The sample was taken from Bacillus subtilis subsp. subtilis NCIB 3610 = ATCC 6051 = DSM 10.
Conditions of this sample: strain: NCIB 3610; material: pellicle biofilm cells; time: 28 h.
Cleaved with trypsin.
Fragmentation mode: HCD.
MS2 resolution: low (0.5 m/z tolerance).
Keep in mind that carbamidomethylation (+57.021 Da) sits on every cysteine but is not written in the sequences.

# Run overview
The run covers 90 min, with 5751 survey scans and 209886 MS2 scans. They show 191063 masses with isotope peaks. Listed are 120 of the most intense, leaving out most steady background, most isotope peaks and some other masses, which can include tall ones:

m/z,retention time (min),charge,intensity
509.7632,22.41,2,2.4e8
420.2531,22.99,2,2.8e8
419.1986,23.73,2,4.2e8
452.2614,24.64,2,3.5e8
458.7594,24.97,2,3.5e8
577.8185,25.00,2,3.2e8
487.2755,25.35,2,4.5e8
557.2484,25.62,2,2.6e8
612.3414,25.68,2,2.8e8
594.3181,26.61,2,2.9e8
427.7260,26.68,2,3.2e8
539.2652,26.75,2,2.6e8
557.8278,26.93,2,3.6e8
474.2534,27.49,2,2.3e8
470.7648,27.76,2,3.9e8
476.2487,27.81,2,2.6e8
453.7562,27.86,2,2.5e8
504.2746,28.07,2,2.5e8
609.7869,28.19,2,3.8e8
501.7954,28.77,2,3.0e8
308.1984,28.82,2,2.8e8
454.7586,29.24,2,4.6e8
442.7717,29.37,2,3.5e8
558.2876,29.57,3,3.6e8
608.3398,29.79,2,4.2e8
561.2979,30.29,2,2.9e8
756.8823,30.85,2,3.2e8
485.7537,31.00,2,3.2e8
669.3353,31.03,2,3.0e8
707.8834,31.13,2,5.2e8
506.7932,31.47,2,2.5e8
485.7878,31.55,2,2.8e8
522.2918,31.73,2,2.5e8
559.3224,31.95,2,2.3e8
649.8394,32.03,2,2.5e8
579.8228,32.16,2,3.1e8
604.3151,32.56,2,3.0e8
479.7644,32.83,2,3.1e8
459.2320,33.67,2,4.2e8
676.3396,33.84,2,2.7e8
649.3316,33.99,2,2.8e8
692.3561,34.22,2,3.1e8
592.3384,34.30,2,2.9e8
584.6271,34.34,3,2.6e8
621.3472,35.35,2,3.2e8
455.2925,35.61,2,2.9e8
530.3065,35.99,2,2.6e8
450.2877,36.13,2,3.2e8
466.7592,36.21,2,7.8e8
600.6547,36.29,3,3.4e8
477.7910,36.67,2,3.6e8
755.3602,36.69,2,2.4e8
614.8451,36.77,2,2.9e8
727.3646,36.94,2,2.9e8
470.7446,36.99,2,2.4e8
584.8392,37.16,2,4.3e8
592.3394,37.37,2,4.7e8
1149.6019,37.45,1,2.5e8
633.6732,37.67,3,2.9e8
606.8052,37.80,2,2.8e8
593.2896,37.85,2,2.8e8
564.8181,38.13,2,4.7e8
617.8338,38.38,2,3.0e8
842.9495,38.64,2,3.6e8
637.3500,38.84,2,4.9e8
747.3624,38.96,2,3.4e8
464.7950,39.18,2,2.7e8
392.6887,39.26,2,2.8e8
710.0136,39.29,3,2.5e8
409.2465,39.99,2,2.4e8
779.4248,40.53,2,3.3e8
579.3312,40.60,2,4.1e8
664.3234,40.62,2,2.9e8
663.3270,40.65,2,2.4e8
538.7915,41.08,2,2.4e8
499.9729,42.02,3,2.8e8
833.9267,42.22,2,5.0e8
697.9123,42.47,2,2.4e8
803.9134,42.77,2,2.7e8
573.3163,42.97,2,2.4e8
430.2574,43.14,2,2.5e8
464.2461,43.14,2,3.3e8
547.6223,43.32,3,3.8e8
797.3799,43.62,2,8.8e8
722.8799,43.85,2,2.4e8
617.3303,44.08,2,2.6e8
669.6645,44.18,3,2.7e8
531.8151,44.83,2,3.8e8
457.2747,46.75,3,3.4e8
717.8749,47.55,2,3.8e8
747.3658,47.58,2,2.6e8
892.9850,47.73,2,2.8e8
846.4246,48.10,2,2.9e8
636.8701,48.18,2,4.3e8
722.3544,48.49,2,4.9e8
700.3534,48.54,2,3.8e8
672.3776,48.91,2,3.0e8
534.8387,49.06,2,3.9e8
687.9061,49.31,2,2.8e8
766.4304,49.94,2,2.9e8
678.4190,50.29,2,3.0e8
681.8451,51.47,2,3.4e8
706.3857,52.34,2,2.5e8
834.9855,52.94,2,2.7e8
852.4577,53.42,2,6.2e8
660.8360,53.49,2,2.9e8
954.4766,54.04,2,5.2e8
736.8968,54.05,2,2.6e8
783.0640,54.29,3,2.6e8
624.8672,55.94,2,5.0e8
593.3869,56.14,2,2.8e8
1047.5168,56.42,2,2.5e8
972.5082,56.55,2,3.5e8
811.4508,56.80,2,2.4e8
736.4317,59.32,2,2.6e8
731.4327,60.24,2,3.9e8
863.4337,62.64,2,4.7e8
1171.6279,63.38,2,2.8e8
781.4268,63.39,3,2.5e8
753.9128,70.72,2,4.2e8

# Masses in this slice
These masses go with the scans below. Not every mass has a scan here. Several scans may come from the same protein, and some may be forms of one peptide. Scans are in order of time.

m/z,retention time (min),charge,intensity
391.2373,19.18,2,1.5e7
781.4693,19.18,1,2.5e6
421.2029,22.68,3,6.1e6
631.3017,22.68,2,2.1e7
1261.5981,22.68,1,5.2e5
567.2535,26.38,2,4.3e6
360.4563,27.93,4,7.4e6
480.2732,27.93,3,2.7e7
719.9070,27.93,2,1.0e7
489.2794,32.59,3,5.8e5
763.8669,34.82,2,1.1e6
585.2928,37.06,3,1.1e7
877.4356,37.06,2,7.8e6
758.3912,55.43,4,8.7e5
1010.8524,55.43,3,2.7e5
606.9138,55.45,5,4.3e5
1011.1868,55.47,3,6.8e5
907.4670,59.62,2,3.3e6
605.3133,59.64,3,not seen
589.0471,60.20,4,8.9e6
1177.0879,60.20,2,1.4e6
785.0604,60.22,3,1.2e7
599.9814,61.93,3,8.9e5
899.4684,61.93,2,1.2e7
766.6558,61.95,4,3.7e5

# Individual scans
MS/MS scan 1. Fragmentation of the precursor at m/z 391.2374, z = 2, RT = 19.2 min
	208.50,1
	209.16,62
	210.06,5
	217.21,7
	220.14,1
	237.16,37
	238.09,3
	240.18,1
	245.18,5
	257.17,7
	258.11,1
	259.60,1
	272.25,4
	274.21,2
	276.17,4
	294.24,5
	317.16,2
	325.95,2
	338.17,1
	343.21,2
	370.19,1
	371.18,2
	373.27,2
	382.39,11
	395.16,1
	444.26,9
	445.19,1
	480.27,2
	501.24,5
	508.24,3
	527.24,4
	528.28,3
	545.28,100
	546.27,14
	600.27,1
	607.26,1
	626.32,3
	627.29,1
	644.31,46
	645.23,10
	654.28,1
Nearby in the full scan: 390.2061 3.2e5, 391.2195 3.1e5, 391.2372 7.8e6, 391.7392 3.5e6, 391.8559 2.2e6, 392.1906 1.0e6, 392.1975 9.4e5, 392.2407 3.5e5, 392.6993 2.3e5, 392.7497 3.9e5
Fragment ions:
a2 209.16
b2 237.16
y2-NH3 257.17
prec-H2O++ 382.39
y4 444.26
y4 13C 445.19
b5 508.24
y5-H2O 527.24
y5 545.28
y5 13C 546.27
y6-H2O 626.32
y6 644.31
y6 13C 645.23
Match: HVTGIVR
Posterior probability: 0.99
Protein: Argininosuccinate synthase (argG, O34347)

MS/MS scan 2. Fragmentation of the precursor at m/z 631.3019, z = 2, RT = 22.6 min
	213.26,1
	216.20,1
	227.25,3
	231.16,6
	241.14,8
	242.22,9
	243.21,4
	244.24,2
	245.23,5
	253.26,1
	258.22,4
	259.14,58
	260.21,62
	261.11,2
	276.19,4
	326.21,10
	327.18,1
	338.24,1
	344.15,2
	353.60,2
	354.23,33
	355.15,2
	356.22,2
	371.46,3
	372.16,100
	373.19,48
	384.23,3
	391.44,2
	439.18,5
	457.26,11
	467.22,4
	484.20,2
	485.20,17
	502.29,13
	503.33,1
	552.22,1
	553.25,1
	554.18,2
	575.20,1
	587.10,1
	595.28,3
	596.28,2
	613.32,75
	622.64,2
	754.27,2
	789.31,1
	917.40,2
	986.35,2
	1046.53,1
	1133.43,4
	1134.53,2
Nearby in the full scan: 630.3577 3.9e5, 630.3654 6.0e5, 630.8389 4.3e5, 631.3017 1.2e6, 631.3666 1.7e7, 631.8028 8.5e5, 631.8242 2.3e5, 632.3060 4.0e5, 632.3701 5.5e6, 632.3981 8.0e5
Fragment ions:
y2-H2O 258.22
y2-NH3 259.14
y2 276.19
y3 391.44
b8-NH3++ or b8-H2O++ 485.20
y4 554.18
b5 595.28
y9 1133.43
y9 13C 1134.53
Match: KSEYSLYDEK
Posterior probability: 0.99
Protein: Argininosuccinate synthase (argG, O34347)

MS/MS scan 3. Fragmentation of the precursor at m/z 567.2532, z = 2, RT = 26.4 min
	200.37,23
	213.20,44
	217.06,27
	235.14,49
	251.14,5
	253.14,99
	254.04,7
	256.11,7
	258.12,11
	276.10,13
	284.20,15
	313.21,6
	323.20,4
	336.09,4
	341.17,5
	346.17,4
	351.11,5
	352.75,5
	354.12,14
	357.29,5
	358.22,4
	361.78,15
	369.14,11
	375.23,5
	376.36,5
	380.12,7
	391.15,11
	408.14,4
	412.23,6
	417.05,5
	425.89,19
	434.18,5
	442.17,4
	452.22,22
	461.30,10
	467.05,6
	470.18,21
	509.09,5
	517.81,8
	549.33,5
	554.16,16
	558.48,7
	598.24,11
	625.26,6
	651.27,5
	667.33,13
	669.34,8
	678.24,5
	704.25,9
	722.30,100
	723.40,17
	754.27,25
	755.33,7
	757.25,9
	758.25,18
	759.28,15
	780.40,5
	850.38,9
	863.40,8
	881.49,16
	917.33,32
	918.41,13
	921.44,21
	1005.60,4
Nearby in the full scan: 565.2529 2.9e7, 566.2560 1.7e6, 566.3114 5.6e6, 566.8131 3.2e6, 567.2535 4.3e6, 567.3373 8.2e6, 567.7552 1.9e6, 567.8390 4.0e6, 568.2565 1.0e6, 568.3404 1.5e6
Relative to scan 2, the neutral mass is about 128.10 Da lighter. The peaks in common include that scan's y2, y3 and y4. Moved by the same mass: that scan's b5 to 467.05 (b4 here).
Fragment ions:
b2 217.06
y2-H2O 258.12
y2 276.10
b3 380.12
y3 391.15
b4 467.05
y4 554.16
y5 667.33
y6 754.27
y6 13C 755.33
y7 917.33
y7 13C 918.41
Match: SEYSLYDEK
Posterior probability: 0.99
Protein: Argininosuccinate synthase (argG, O34347)

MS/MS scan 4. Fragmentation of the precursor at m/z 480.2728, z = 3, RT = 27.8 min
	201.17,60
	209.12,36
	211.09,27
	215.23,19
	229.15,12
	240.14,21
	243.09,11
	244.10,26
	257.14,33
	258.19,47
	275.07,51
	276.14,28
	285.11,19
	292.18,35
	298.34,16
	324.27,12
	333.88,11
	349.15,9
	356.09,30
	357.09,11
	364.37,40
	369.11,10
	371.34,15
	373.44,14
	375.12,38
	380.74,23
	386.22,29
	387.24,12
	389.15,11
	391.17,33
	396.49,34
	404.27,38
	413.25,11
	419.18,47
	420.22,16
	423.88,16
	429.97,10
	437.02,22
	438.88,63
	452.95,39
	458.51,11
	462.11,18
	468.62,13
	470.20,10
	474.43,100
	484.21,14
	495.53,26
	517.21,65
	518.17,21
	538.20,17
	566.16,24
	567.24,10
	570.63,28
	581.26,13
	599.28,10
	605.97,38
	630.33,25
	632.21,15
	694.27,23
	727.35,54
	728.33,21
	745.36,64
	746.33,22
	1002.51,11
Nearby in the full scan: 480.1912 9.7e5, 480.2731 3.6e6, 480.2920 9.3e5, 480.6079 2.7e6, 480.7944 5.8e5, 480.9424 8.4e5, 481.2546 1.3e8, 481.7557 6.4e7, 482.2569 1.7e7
Fragment ions:
a2 201.17
b2-H2O 211.09
b2 229.15
y2-H2O 257.14
y2 275.07
y6++ 364.37
y9+++ 380.74
y3-H2O 386.22
y3 404.27
b4-H2O or y7-H2O++ 419.18
b4 437.02
b8++ 462.11
prec-H2O+++ 474.43
y4 517.21
b5-H2O 566.16
b5-H2O 13C 567.24
y9++ 570.63
y10++ 605.97
y5 630.33
y6 727.35
y6 13C 728.33
y8 1002.51
Match: EVAHFKPIIEQK
Posterior probability: 0.99
Protein: Argininosuccinate synthase (argG, O34347)

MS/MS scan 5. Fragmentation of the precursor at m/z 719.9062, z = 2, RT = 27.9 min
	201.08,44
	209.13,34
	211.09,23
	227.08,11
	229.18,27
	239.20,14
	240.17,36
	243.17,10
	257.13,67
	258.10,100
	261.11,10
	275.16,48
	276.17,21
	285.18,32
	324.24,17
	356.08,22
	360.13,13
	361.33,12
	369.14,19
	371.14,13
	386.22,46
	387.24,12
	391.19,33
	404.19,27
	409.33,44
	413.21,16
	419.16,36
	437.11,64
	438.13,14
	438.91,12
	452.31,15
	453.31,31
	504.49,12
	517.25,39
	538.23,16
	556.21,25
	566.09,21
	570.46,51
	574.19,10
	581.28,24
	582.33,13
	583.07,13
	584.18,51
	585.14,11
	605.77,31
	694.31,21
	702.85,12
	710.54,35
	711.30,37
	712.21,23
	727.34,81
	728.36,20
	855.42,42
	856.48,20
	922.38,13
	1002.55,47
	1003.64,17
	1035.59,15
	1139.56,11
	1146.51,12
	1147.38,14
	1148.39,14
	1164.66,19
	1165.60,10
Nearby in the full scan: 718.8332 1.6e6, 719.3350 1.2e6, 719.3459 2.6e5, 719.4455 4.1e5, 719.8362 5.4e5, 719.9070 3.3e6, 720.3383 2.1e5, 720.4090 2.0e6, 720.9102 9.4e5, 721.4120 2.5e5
Same neutral mass as scan 4, in a different charge state and at about the same time. The peaks in common include scan 4's b4, y2, y3, y4, y6, y8, y9++ and y10++.
Fragment ions:
a2 201.08
b2-H2O 211.09
b2 229.18
y2-H2O 257.13
y2 275.16
y3 404.19
b4-H2O 419.16
b4 437.11
b4 13C 438.13
y4 517.25
a5 556.21
b5-H2O 566.09
y9++ 570.46
b5 584.18
b5 13C 585.14
y10++ 605.77
b6-H2O 694.31
prec-H2O++ 711.30
y6 727.34
y6 13C 728.36
y7 855.42
y7 13C 856.48
b8 922.38
y8 1002.55
y8 13C 1003.64
b9 1035.59
y9 1139.56
b10-H2O 1146.51
b10 1164.66
b10 13C 1165.60
Match: EVAHFKPIIEQK
Posterior probability: 0.99
Protein: Argininosuccinate synthase (argG, O34347)

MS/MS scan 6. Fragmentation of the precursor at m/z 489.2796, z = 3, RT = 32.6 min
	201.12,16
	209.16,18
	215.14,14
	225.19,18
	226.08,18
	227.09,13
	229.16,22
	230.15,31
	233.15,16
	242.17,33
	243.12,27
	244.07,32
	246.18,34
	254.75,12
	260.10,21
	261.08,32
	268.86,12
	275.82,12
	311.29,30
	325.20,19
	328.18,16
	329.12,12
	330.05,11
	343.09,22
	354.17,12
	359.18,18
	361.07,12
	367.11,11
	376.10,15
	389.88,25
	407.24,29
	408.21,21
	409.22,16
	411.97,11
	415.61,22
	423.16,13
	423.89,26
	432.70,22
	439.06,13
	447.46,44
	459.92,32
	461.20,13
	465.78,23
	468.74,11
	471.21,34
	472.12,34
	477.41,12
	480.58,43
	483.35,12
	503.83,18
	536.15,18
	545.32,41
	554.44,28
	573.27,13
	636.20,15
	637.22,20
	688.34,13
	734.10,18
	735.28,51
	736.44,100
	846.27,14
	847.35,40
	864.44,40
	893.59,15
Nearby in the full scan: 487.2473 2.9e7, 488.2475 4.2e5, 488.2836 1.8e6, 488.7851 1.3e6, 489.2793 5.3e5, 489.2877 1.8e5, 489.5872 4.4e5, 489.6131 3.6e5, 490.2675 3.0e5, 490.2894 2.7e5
Fragment ions:
b2 209.16
y2-NH3 229.16
y2 246.18
b4++ 268.86
b5++ 325.20
y3 359.18
b6++ 389.88
b3 407.24
b7++ 447.46
y8++ or y11+++ 465.78
b8++ 503.83
b4 536.15
b9-H2O++ 545.32
b9++ 554.44
y5 573.27
y6 688.34
Match: AHK[Butyryl]ELEDLTLVK
Posterior probability: 0.85
Protein: Argininosuccinate synthase (argG, O34347)

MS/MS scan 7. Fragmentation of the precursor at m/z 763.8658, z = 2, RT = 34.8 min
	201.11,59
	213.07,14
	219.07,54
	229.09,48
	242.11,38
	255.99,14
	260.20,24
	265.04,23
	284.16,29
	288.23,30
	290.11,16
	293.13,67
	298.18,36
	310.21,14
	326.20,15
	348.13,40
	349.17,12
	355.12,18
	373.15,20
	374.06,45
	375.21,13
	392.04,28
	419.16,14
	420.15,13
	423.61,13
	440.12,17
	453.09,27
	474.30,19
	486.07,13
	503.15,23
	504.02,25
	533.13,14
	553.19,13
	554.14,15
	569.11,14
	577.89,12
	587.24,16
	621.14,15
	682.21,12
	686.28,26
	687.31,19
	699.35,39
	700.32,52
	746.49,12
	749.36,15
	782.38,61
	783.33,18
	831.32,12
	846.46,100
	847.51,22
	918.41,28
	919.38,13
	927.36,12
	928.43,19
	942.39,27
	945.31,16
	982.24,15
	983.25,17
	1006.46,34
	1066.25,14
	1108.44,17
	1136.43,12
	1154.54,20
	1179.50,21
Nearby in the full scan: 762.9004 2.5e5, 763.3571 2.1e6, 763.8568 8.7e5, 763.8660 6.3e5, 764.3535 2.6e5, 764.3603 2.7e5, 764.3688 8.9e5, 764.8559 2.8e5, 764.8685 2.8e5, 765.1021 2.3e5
Fragment ions:
a2 201.11
b2 229.09
y2-H2O 242.11
y2 260.20
y3 373.15
b3-H2O 374.06
b3-H2O 13C 375.21
b3 392.04
y4 474.30
b4-H2O 503.15
y12++ 699.35
y7 749.36
y8 846.46
y8 13C 847.51
y9 1006.46
b10-H2O 1136.43
b10 1154.54
Match: EVYECPGAM[Oxidation]TLIK
Posterior probability: 0.99
Protein: Argininosuccinate synthase (argG, O34347)

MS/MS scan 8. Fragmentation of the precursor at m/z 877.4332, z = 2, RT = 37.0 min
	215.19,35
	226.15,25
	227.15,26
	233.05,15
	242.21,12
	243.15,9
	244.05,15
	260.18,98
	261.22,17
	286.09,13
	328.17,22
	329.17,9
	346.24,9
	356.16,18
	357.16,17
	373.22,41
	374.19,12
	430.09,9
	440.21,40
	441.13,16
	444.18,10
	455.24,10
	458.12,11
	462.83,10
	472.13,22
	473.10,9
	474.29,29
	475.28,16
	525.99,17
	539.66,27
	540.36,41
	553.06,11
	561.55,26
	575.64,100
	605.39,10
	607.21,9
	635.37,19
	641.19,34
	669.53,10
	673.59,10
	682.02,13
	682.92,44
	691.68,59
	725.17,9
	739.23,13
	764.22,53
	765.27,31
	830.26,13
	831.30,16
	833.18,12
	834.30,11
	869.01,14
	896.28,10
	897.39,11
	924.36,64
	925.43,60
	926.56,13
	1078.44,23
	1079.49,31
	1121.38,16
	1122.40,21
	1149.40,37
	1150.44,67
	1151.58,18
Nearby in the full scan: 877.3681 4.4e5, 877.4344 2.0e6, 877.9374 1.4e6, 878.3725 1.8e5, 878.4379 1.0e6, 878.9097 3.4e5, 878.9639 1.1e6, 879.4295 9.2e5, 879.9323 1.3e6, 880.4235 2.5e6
Relative to scan 7, this peptide measures about 227.13 Da heavier. Shared peaks include that scan's y2, y3 and y4.
Fragment ions:
b2-H2O 226.15
b2-NH3 227.15
y2-H2O 242.21
b2 244.05
y2 260.18
b3-NH3 356.16
y3 373.22
y3 13C 374.19
a4 444.18
b4-NH3 455.24
b7++ 462.83
b4 472.13
b4 13C 473.10
y4 474.29
y5 605.39
a5 607.21
b5 635.37
y12++ or b12++ 691.68
b6 764.22
b6 13C 765.27
b7 924.36
b9 1078.44
b10 1149.40
Match: SREVYECPGAMTLIK
Posterior probability: 0.99
Protein: Argininosuccinate synthase (argG, O34347)

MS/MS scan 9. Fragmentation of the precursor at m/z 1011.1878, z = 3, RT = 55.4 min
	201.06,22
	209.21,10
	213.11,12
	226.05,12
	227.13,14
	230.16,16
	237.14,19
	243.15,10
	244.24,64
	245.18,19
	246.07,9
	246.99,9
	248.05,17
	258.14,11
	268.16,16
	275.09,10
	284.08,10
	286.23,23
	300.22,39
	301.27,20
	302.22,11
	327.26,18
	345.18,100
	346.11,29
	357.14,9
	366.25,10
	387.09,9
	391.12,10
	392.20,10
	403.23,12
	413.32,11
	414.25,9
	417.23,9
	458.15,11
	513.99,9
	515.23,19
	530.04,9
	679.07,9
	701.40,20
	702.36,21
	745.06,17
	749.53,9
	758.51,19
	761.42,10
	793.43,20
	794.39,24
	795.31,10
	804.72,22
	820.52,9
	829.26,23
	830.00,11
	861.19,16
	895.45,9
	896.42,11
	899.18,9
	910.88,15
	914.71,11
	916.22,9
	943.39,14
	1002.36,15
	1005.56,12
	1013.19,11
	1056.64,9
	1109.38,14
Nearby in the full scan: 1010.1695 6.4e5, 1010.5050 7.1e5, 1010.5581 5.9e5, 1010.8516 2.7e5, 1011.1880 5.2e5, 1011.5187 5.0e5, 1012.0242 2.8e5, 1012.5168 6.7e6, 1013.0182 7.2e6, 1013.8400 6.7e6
Fragment ions:
y2 248.05
a3 or y5++ 258.14
b3-H2O 268.16
b3 286.23
y3 345.18
y4 458.15
y5 515.23
y6 701.40
b13-H2O++ or y14-H2O++ 749.53
b13++ or y14++ 758.51
b7 793.43
y16++ 895.45
b17++ 914.71
y8 943.39
y9 1056.64
b20++ or b10-NH3 1109.38
Match: LATYTKDDAFDHHAAIGFIELWGLPTK selected as M+1
Posterior probability: 0.99
Protein: Argininosuccinate synthase (argG, O34347)

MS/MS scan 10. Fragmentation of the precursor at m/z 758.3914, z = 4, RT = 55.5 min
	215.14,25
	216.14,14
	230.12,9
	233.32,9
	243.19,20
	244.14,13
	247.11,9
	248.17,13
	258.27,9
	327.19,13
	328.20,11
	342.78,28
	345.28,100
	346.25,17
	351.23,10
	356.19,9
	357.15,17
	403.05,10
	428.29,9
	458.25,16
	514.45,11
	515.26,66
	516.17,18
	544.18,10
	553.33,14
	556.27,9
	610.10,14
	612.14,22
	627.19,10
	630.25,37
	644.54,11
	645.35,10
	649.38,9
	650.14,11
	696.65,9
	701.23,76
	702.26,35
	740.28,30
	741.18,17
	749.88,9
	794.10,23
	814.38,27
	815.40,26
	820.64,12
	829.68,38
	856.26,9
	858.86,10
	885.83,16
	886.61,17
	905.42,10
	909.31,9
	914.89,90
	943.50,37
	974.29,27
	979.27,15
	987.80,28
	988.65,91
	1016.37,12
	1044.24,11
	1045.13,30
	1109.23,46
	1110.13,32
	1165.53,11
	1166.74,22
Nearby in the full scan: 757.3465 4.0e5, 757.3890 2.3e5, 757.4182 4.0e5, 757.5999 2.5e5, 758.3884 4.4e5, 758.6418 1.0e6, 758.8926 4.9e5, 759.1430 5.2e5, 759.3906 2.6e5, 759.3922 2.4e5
Fragment ions:
y2-H2O or y4++ 230.12
y2 248.17
y5++ or a3 258.27
y3-H2O 327.19
y3 345.28
y6++ 351.23
y4 458.25
y5 515.26
y5 13C 516.17
y6 701.23
y6 13C 702.26
b14++ 794.10
y7 814.38
b15++ 829.68
b16++ 885.83
b17++ 914.89
y8 943.50
b18++ 987.80
b20++ 1109.23
b21++ 1165.53
Match: LATYTKDDAFDHHAAIGFIELWGLPTK
Posterior probability: 0.99
Protein: Argininosuccinate synthase (argG, O34347)

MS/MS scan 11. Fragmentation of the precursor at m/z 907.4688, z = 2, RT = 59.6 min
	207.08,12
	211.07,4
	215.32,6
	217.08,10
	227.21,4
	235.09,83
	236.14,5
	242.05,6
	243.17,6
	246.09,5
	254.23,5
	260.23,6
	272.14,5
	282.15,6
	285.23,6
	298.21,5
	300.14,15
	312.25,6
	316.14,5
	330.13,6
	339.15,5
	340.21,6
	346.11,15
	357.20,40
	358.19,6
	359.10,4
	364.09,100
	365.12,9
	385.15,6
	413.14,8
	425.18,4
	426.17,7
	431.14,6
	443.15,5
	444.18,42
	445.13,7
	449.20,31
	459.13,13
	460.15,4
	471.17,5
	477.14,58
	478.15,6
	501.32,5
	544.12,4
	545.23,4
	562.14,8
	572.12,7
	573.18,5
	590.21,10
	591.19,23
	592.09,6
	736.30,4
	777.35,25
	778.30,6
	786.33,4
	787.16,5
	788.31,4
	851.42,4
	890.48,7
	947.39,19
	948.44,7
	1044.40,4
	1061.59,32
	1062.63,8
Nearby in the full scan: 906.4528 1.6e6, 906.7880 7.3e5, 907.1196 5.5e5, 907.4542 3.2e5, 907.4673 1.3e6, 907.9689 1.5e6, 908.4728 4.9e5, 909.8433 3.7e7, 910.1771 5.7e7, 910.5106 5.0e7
Fragment ions:
a2 207.08
b2-H2O 217.08
b2 235.09
y2-H2O 242.05
y2 260.23
y3-H2O 339.15
y3-NH3 340.21
b3-H2O 346.11
y3 357.20
y3 13C 358.19
b3 364.09
b3 13C 365.12
y4-H2O 426.17
y4 444.18
y4 13C 445.13
a4 449.20
b4-H2O 459.13
b4 477.14
b4 13C 478.15
a5 562.14
b5 590.21
y5 591.19
y5 13C 592.09
y6 777.35
y6 13C 778.30
y7 890.48
y8 947.39
y8 13C 948.44
y9 1061.59
y9 13C 1062.63
Match: M[Oxidation]SEIIYNGLWFSPLK
Posterior probability: 0.99
Protein: Argininosuccinate synthase (argG, O34347)

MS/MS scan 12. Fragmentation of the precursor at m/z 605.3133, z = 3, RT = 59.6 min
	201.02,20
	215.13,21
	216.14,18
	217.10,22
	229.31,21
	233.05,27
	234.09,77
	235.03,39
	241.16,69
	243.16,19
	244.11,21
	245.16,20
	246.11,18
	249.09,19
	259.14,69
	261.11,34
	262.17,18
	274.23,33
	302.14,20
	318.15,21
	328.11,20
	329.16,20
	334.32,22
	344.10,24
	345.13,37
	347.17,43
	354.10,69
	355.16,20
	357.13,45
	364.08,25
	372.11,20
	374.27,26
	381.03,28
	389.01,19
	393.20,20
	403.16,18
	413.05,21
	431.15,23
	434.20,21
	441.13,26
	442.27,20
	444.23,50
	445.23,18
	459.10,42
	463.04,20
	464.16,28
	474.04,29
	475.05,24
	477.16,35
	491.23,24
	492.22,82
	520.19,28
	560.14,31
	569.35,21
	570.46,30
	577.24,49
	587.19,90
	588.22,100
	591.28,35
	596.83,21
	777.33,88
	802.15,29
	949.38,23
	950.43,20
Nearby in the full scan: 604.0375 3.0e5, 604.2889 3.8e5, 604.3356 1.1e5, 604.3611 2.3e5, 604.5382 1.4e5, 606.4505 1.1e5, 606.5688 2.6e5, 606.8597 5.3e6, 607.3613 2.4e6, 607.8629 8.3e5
The same neutral mass as scan 11, in a different charge state and at about the same time. Recurring here: scan 11's b3, b4, y3, y4, y5 and y6.
Fragment ions:
y2-NH3 243.16
y3 357.13
b3 364.08
b7++ 434.20
y4 444.23
y4 13C 445.23
b4-H2O 459.10
b4 477.16
y5 591.28
y6 777.33
Match: M[Oxidation]SEIIYNGLWFSPLK
Posterior probability: 0.99
Protein: Argininosuccinate synthase (argG, O34347)

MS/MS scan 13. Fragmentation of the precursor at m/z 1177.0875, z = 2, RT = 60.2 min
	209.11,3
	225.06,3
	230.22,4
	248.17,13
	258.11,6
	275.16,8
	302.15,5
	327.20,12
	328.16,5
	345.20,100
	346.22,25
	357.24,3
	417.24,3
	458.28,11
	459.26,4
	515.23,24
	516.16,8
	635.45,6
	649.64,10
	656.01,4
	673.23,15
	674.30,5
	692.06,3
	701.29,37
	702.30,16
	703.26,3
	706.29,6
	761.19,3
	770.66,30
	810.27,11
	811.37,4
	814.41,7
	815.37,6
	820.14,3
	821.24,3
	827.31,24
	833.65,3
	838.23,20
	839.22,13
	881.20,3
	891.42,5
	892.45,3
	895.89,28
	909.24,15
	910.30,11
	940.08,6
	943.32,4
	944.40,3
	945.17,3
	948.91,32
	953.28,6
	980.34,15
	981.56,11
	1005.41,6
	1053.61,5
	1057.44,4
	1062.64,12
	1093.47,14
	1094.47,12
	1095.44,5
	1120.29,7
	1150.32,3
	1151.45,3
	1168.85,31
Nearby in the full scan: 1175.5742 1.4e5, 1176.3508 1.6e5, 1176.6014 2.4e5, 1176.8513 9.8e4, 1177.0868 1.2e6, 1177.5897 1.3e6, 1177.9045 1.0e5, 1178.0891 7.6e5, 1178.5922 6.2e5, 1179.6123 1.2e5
Compared with scan 10, this peptide measures about 677.38 Da lighter. Recurring here: that scan's y2, y3, y4, y5 and y7. Shifted by that mass, divided by the ion's charge: scan 10's b20++ to 770.66 (b14++ here).
Fragment ions:
y2-H2O 230.22
y2 248.17
b3 302.15
y3-H2O 327.20
y3 345.20
y4 458.28
y4 13C 459.26
y5 515.23
y5 13C 516.16
a6 673.23
y6 or b6 701.29
b14++ 770.66
a7 810.27
y7 814.41
y15++ or b15++ 827.31
b7 838.23
b7 13C 839.22
b8-H2O 891.42
b8-H2O 13C 892.45
b8 909.24
b8 13C 910.30
b17++ 948.91
b9 980.34
b10 1093.47
b10 13C 1094.47
b11 1150.32
prec-NH3++ 1168.85
Match: DDAFDHHAAIGFIELWGLPTK
Posterior probability: 0.99
Protein: Argininosuccinate synthase (argG, O34347)

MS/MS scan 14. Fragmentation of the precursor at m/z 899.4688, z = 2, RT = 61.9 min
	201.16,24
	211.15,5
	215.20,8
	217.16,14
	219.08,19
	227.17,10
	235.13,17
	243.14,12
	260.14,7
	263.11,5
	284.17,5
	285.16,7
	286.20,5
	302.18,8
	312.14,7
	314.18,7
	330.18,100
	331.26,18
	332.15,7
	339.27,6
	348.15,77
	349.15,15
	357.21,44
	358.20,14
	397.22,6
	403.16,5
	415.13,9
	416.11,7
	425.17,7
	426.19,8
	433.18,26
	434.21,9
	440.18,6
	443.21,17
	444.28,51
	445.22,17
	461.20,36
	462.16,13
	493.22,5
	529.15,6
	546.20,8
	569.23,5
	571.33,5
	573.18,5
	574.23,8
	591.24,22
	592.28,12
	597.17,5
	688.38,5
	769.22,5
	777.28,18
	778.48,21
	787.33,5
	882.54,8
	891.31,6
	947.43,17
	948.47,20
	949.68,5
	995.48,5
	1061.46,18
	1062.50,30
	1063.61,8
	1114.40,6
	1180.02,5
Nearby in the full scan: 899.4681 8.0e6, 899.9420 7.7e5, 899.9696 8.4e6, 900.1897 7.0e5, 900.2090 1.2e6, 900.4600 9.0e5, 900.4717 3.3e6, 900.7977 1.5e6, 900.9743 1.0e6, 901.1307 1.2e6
Relative to scan 12, this peptide measures about 16.00 Da lighter. Shared peaks include scan 12's y3, y4, y5 and y6. Moved by the same mass: scan 12's b3 to 348.15, b4 to 461.20.
Fragment ions:
b2-H2O 201.16
b2 219.08
y2-NH3 243.14
y2 260.14
b3-H2O 330.18
y3-H2O 339.27
b3 348.15
y3 357.21
y3 13C 358.20
y4-H2O 426.19
a4 433.18
b4-H2O 443.21
y4 444.28
y4 13C 445.22
b4 461.20
b4 13C 462.16
a5 546.20
y5-H2O 573.18
b5 574.23
y5 591.24
y6 777.28
b8-NH3 891.31
y8 947.43
y9 1061.46
Match: MSEIIYNGLWFSPLK
Posterior probability: 0.99
Protein: Argininosuccinate synthase (argG, O34347)

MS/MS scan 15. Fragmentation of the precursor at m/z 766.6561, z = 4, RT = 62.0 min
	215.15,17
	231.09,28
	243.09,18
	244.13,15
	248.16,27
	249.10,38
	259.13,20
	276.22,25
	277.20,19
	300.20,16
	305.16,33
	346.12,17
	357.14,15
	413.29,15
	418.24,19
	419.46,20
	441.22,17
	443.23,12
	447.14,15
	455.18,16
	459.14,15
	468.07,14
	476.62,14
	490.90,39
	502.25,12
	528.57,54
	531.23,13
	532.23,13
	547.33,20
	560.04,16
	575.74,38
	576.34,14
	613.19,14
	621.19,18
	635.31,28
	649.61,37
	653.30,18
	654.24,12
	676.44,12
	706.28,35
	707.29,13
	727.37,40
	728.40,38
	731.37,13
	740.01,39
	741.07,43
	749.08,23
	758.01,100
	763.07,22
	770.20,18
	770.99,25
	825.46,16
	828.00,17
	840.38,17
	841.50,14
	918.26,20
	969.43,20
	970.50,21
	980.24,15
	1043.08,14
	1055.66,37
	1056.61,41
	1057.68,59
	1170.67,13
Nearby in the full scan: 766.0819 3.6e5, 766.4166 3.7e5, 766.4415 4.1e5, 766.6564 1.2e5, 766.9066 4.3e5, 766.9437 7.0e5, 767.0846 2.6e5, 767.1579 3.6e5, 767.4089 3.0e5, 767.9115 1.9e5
Fragment ions:
b2 231.09
b8++ 455.18
b9++ 490.90
y9++ 528.57
b10++ 547.33
b11++ 575.74
b12++ 649.61
b13++ or y12++ 706.28
y13++ 763.07
b14++ 770.20
b9 980.24
y18++ 1043.08
y9 1055.66
Match: DDAFDHHAAIGFIELWGLPTK[Butyryl]VNSIVK
Posterior probability: 0.30
Protein: Argininosuccinate synthase (argG, O34347), if the peptide is right

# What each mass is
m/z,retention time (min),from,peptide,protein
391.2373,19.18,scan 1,HVTGIVR,argG
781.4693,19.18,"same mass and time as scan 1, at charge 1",HVTGIVR,argG
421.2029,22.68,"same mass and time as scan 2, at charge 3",KSEYSLYDEK,argG
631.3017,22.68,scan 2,KSEYSLYDEK,argG
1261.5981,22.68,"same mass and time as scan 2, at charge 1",KSEYSLYDEK,argG
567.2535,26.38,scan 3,SEYSLYDEK,argG
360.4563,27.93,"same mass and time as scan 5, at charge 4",EVAHFKPIIEQK,argG
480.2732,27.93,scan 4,EVAHFKPIIEQK,argG
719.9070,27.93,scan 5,EVAHFKPIIEQK,argG
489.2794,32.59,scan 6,AHK[Butyryl]ELEDLTLVK,argG
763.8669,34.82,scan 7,EVYECPGAM[Oxidation]TLIK,argG
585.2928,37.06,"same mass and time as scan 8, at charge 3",SREVYECPGAMTLIK,argG
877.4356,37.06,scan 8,SREVYECPGAMTLIK,argG
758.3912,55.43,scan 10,LATYTKDDAFDHHAAIGFIELWGLPTK,argG
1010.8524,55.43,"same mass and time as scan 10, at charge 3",LATYTKDDAFDHHAAIGFIELWGLPTK,argG
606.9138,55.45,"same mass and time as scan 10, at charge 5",LATYTKDDAFDHHAAIGFIELWGLPTK,argG
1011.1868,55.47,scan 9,LATYTKDDAFDHHAAIGFIELWGLPTK selected as M+1,argG
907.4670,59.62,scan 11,M[Oxidation]SEIIYNGLWFSPLK,argG
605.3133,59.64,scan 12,M[Oxidation]SEIIYNGLWFSPLK,argG
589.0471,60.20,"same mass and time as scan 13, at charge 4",DDAFDHHAAIGFIELWGLPTK,argG
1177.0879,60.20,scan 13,DDAFDHHAAIGFIELWGLPTK,argG
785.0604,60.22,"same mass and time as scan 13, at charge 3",DDAFDHHAAIGFIELWGLPTK,argG
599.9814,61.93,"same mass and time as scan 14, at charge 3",MSEIIYNGLWFSPLK,argG
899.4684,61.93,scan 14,MSEIIYNGLWFSPLK,argG
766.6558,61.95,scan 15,DDAFDHHAAIGFIELWGLPTK[Butyryl]VNSIVK (only a guess),"argG, if the peptide is right"

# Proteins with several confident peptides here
- Scans 1, 2, 3, 4, 5, 6, 7, 8, 9, 10, 11, 12, 13 and 14: 10 peptides of Argininosuccinate synthase (argG, O34347). These scans cover residues 268-321, 334-340 and 354-390 of its 403 residues. Scan 15 may belong here too.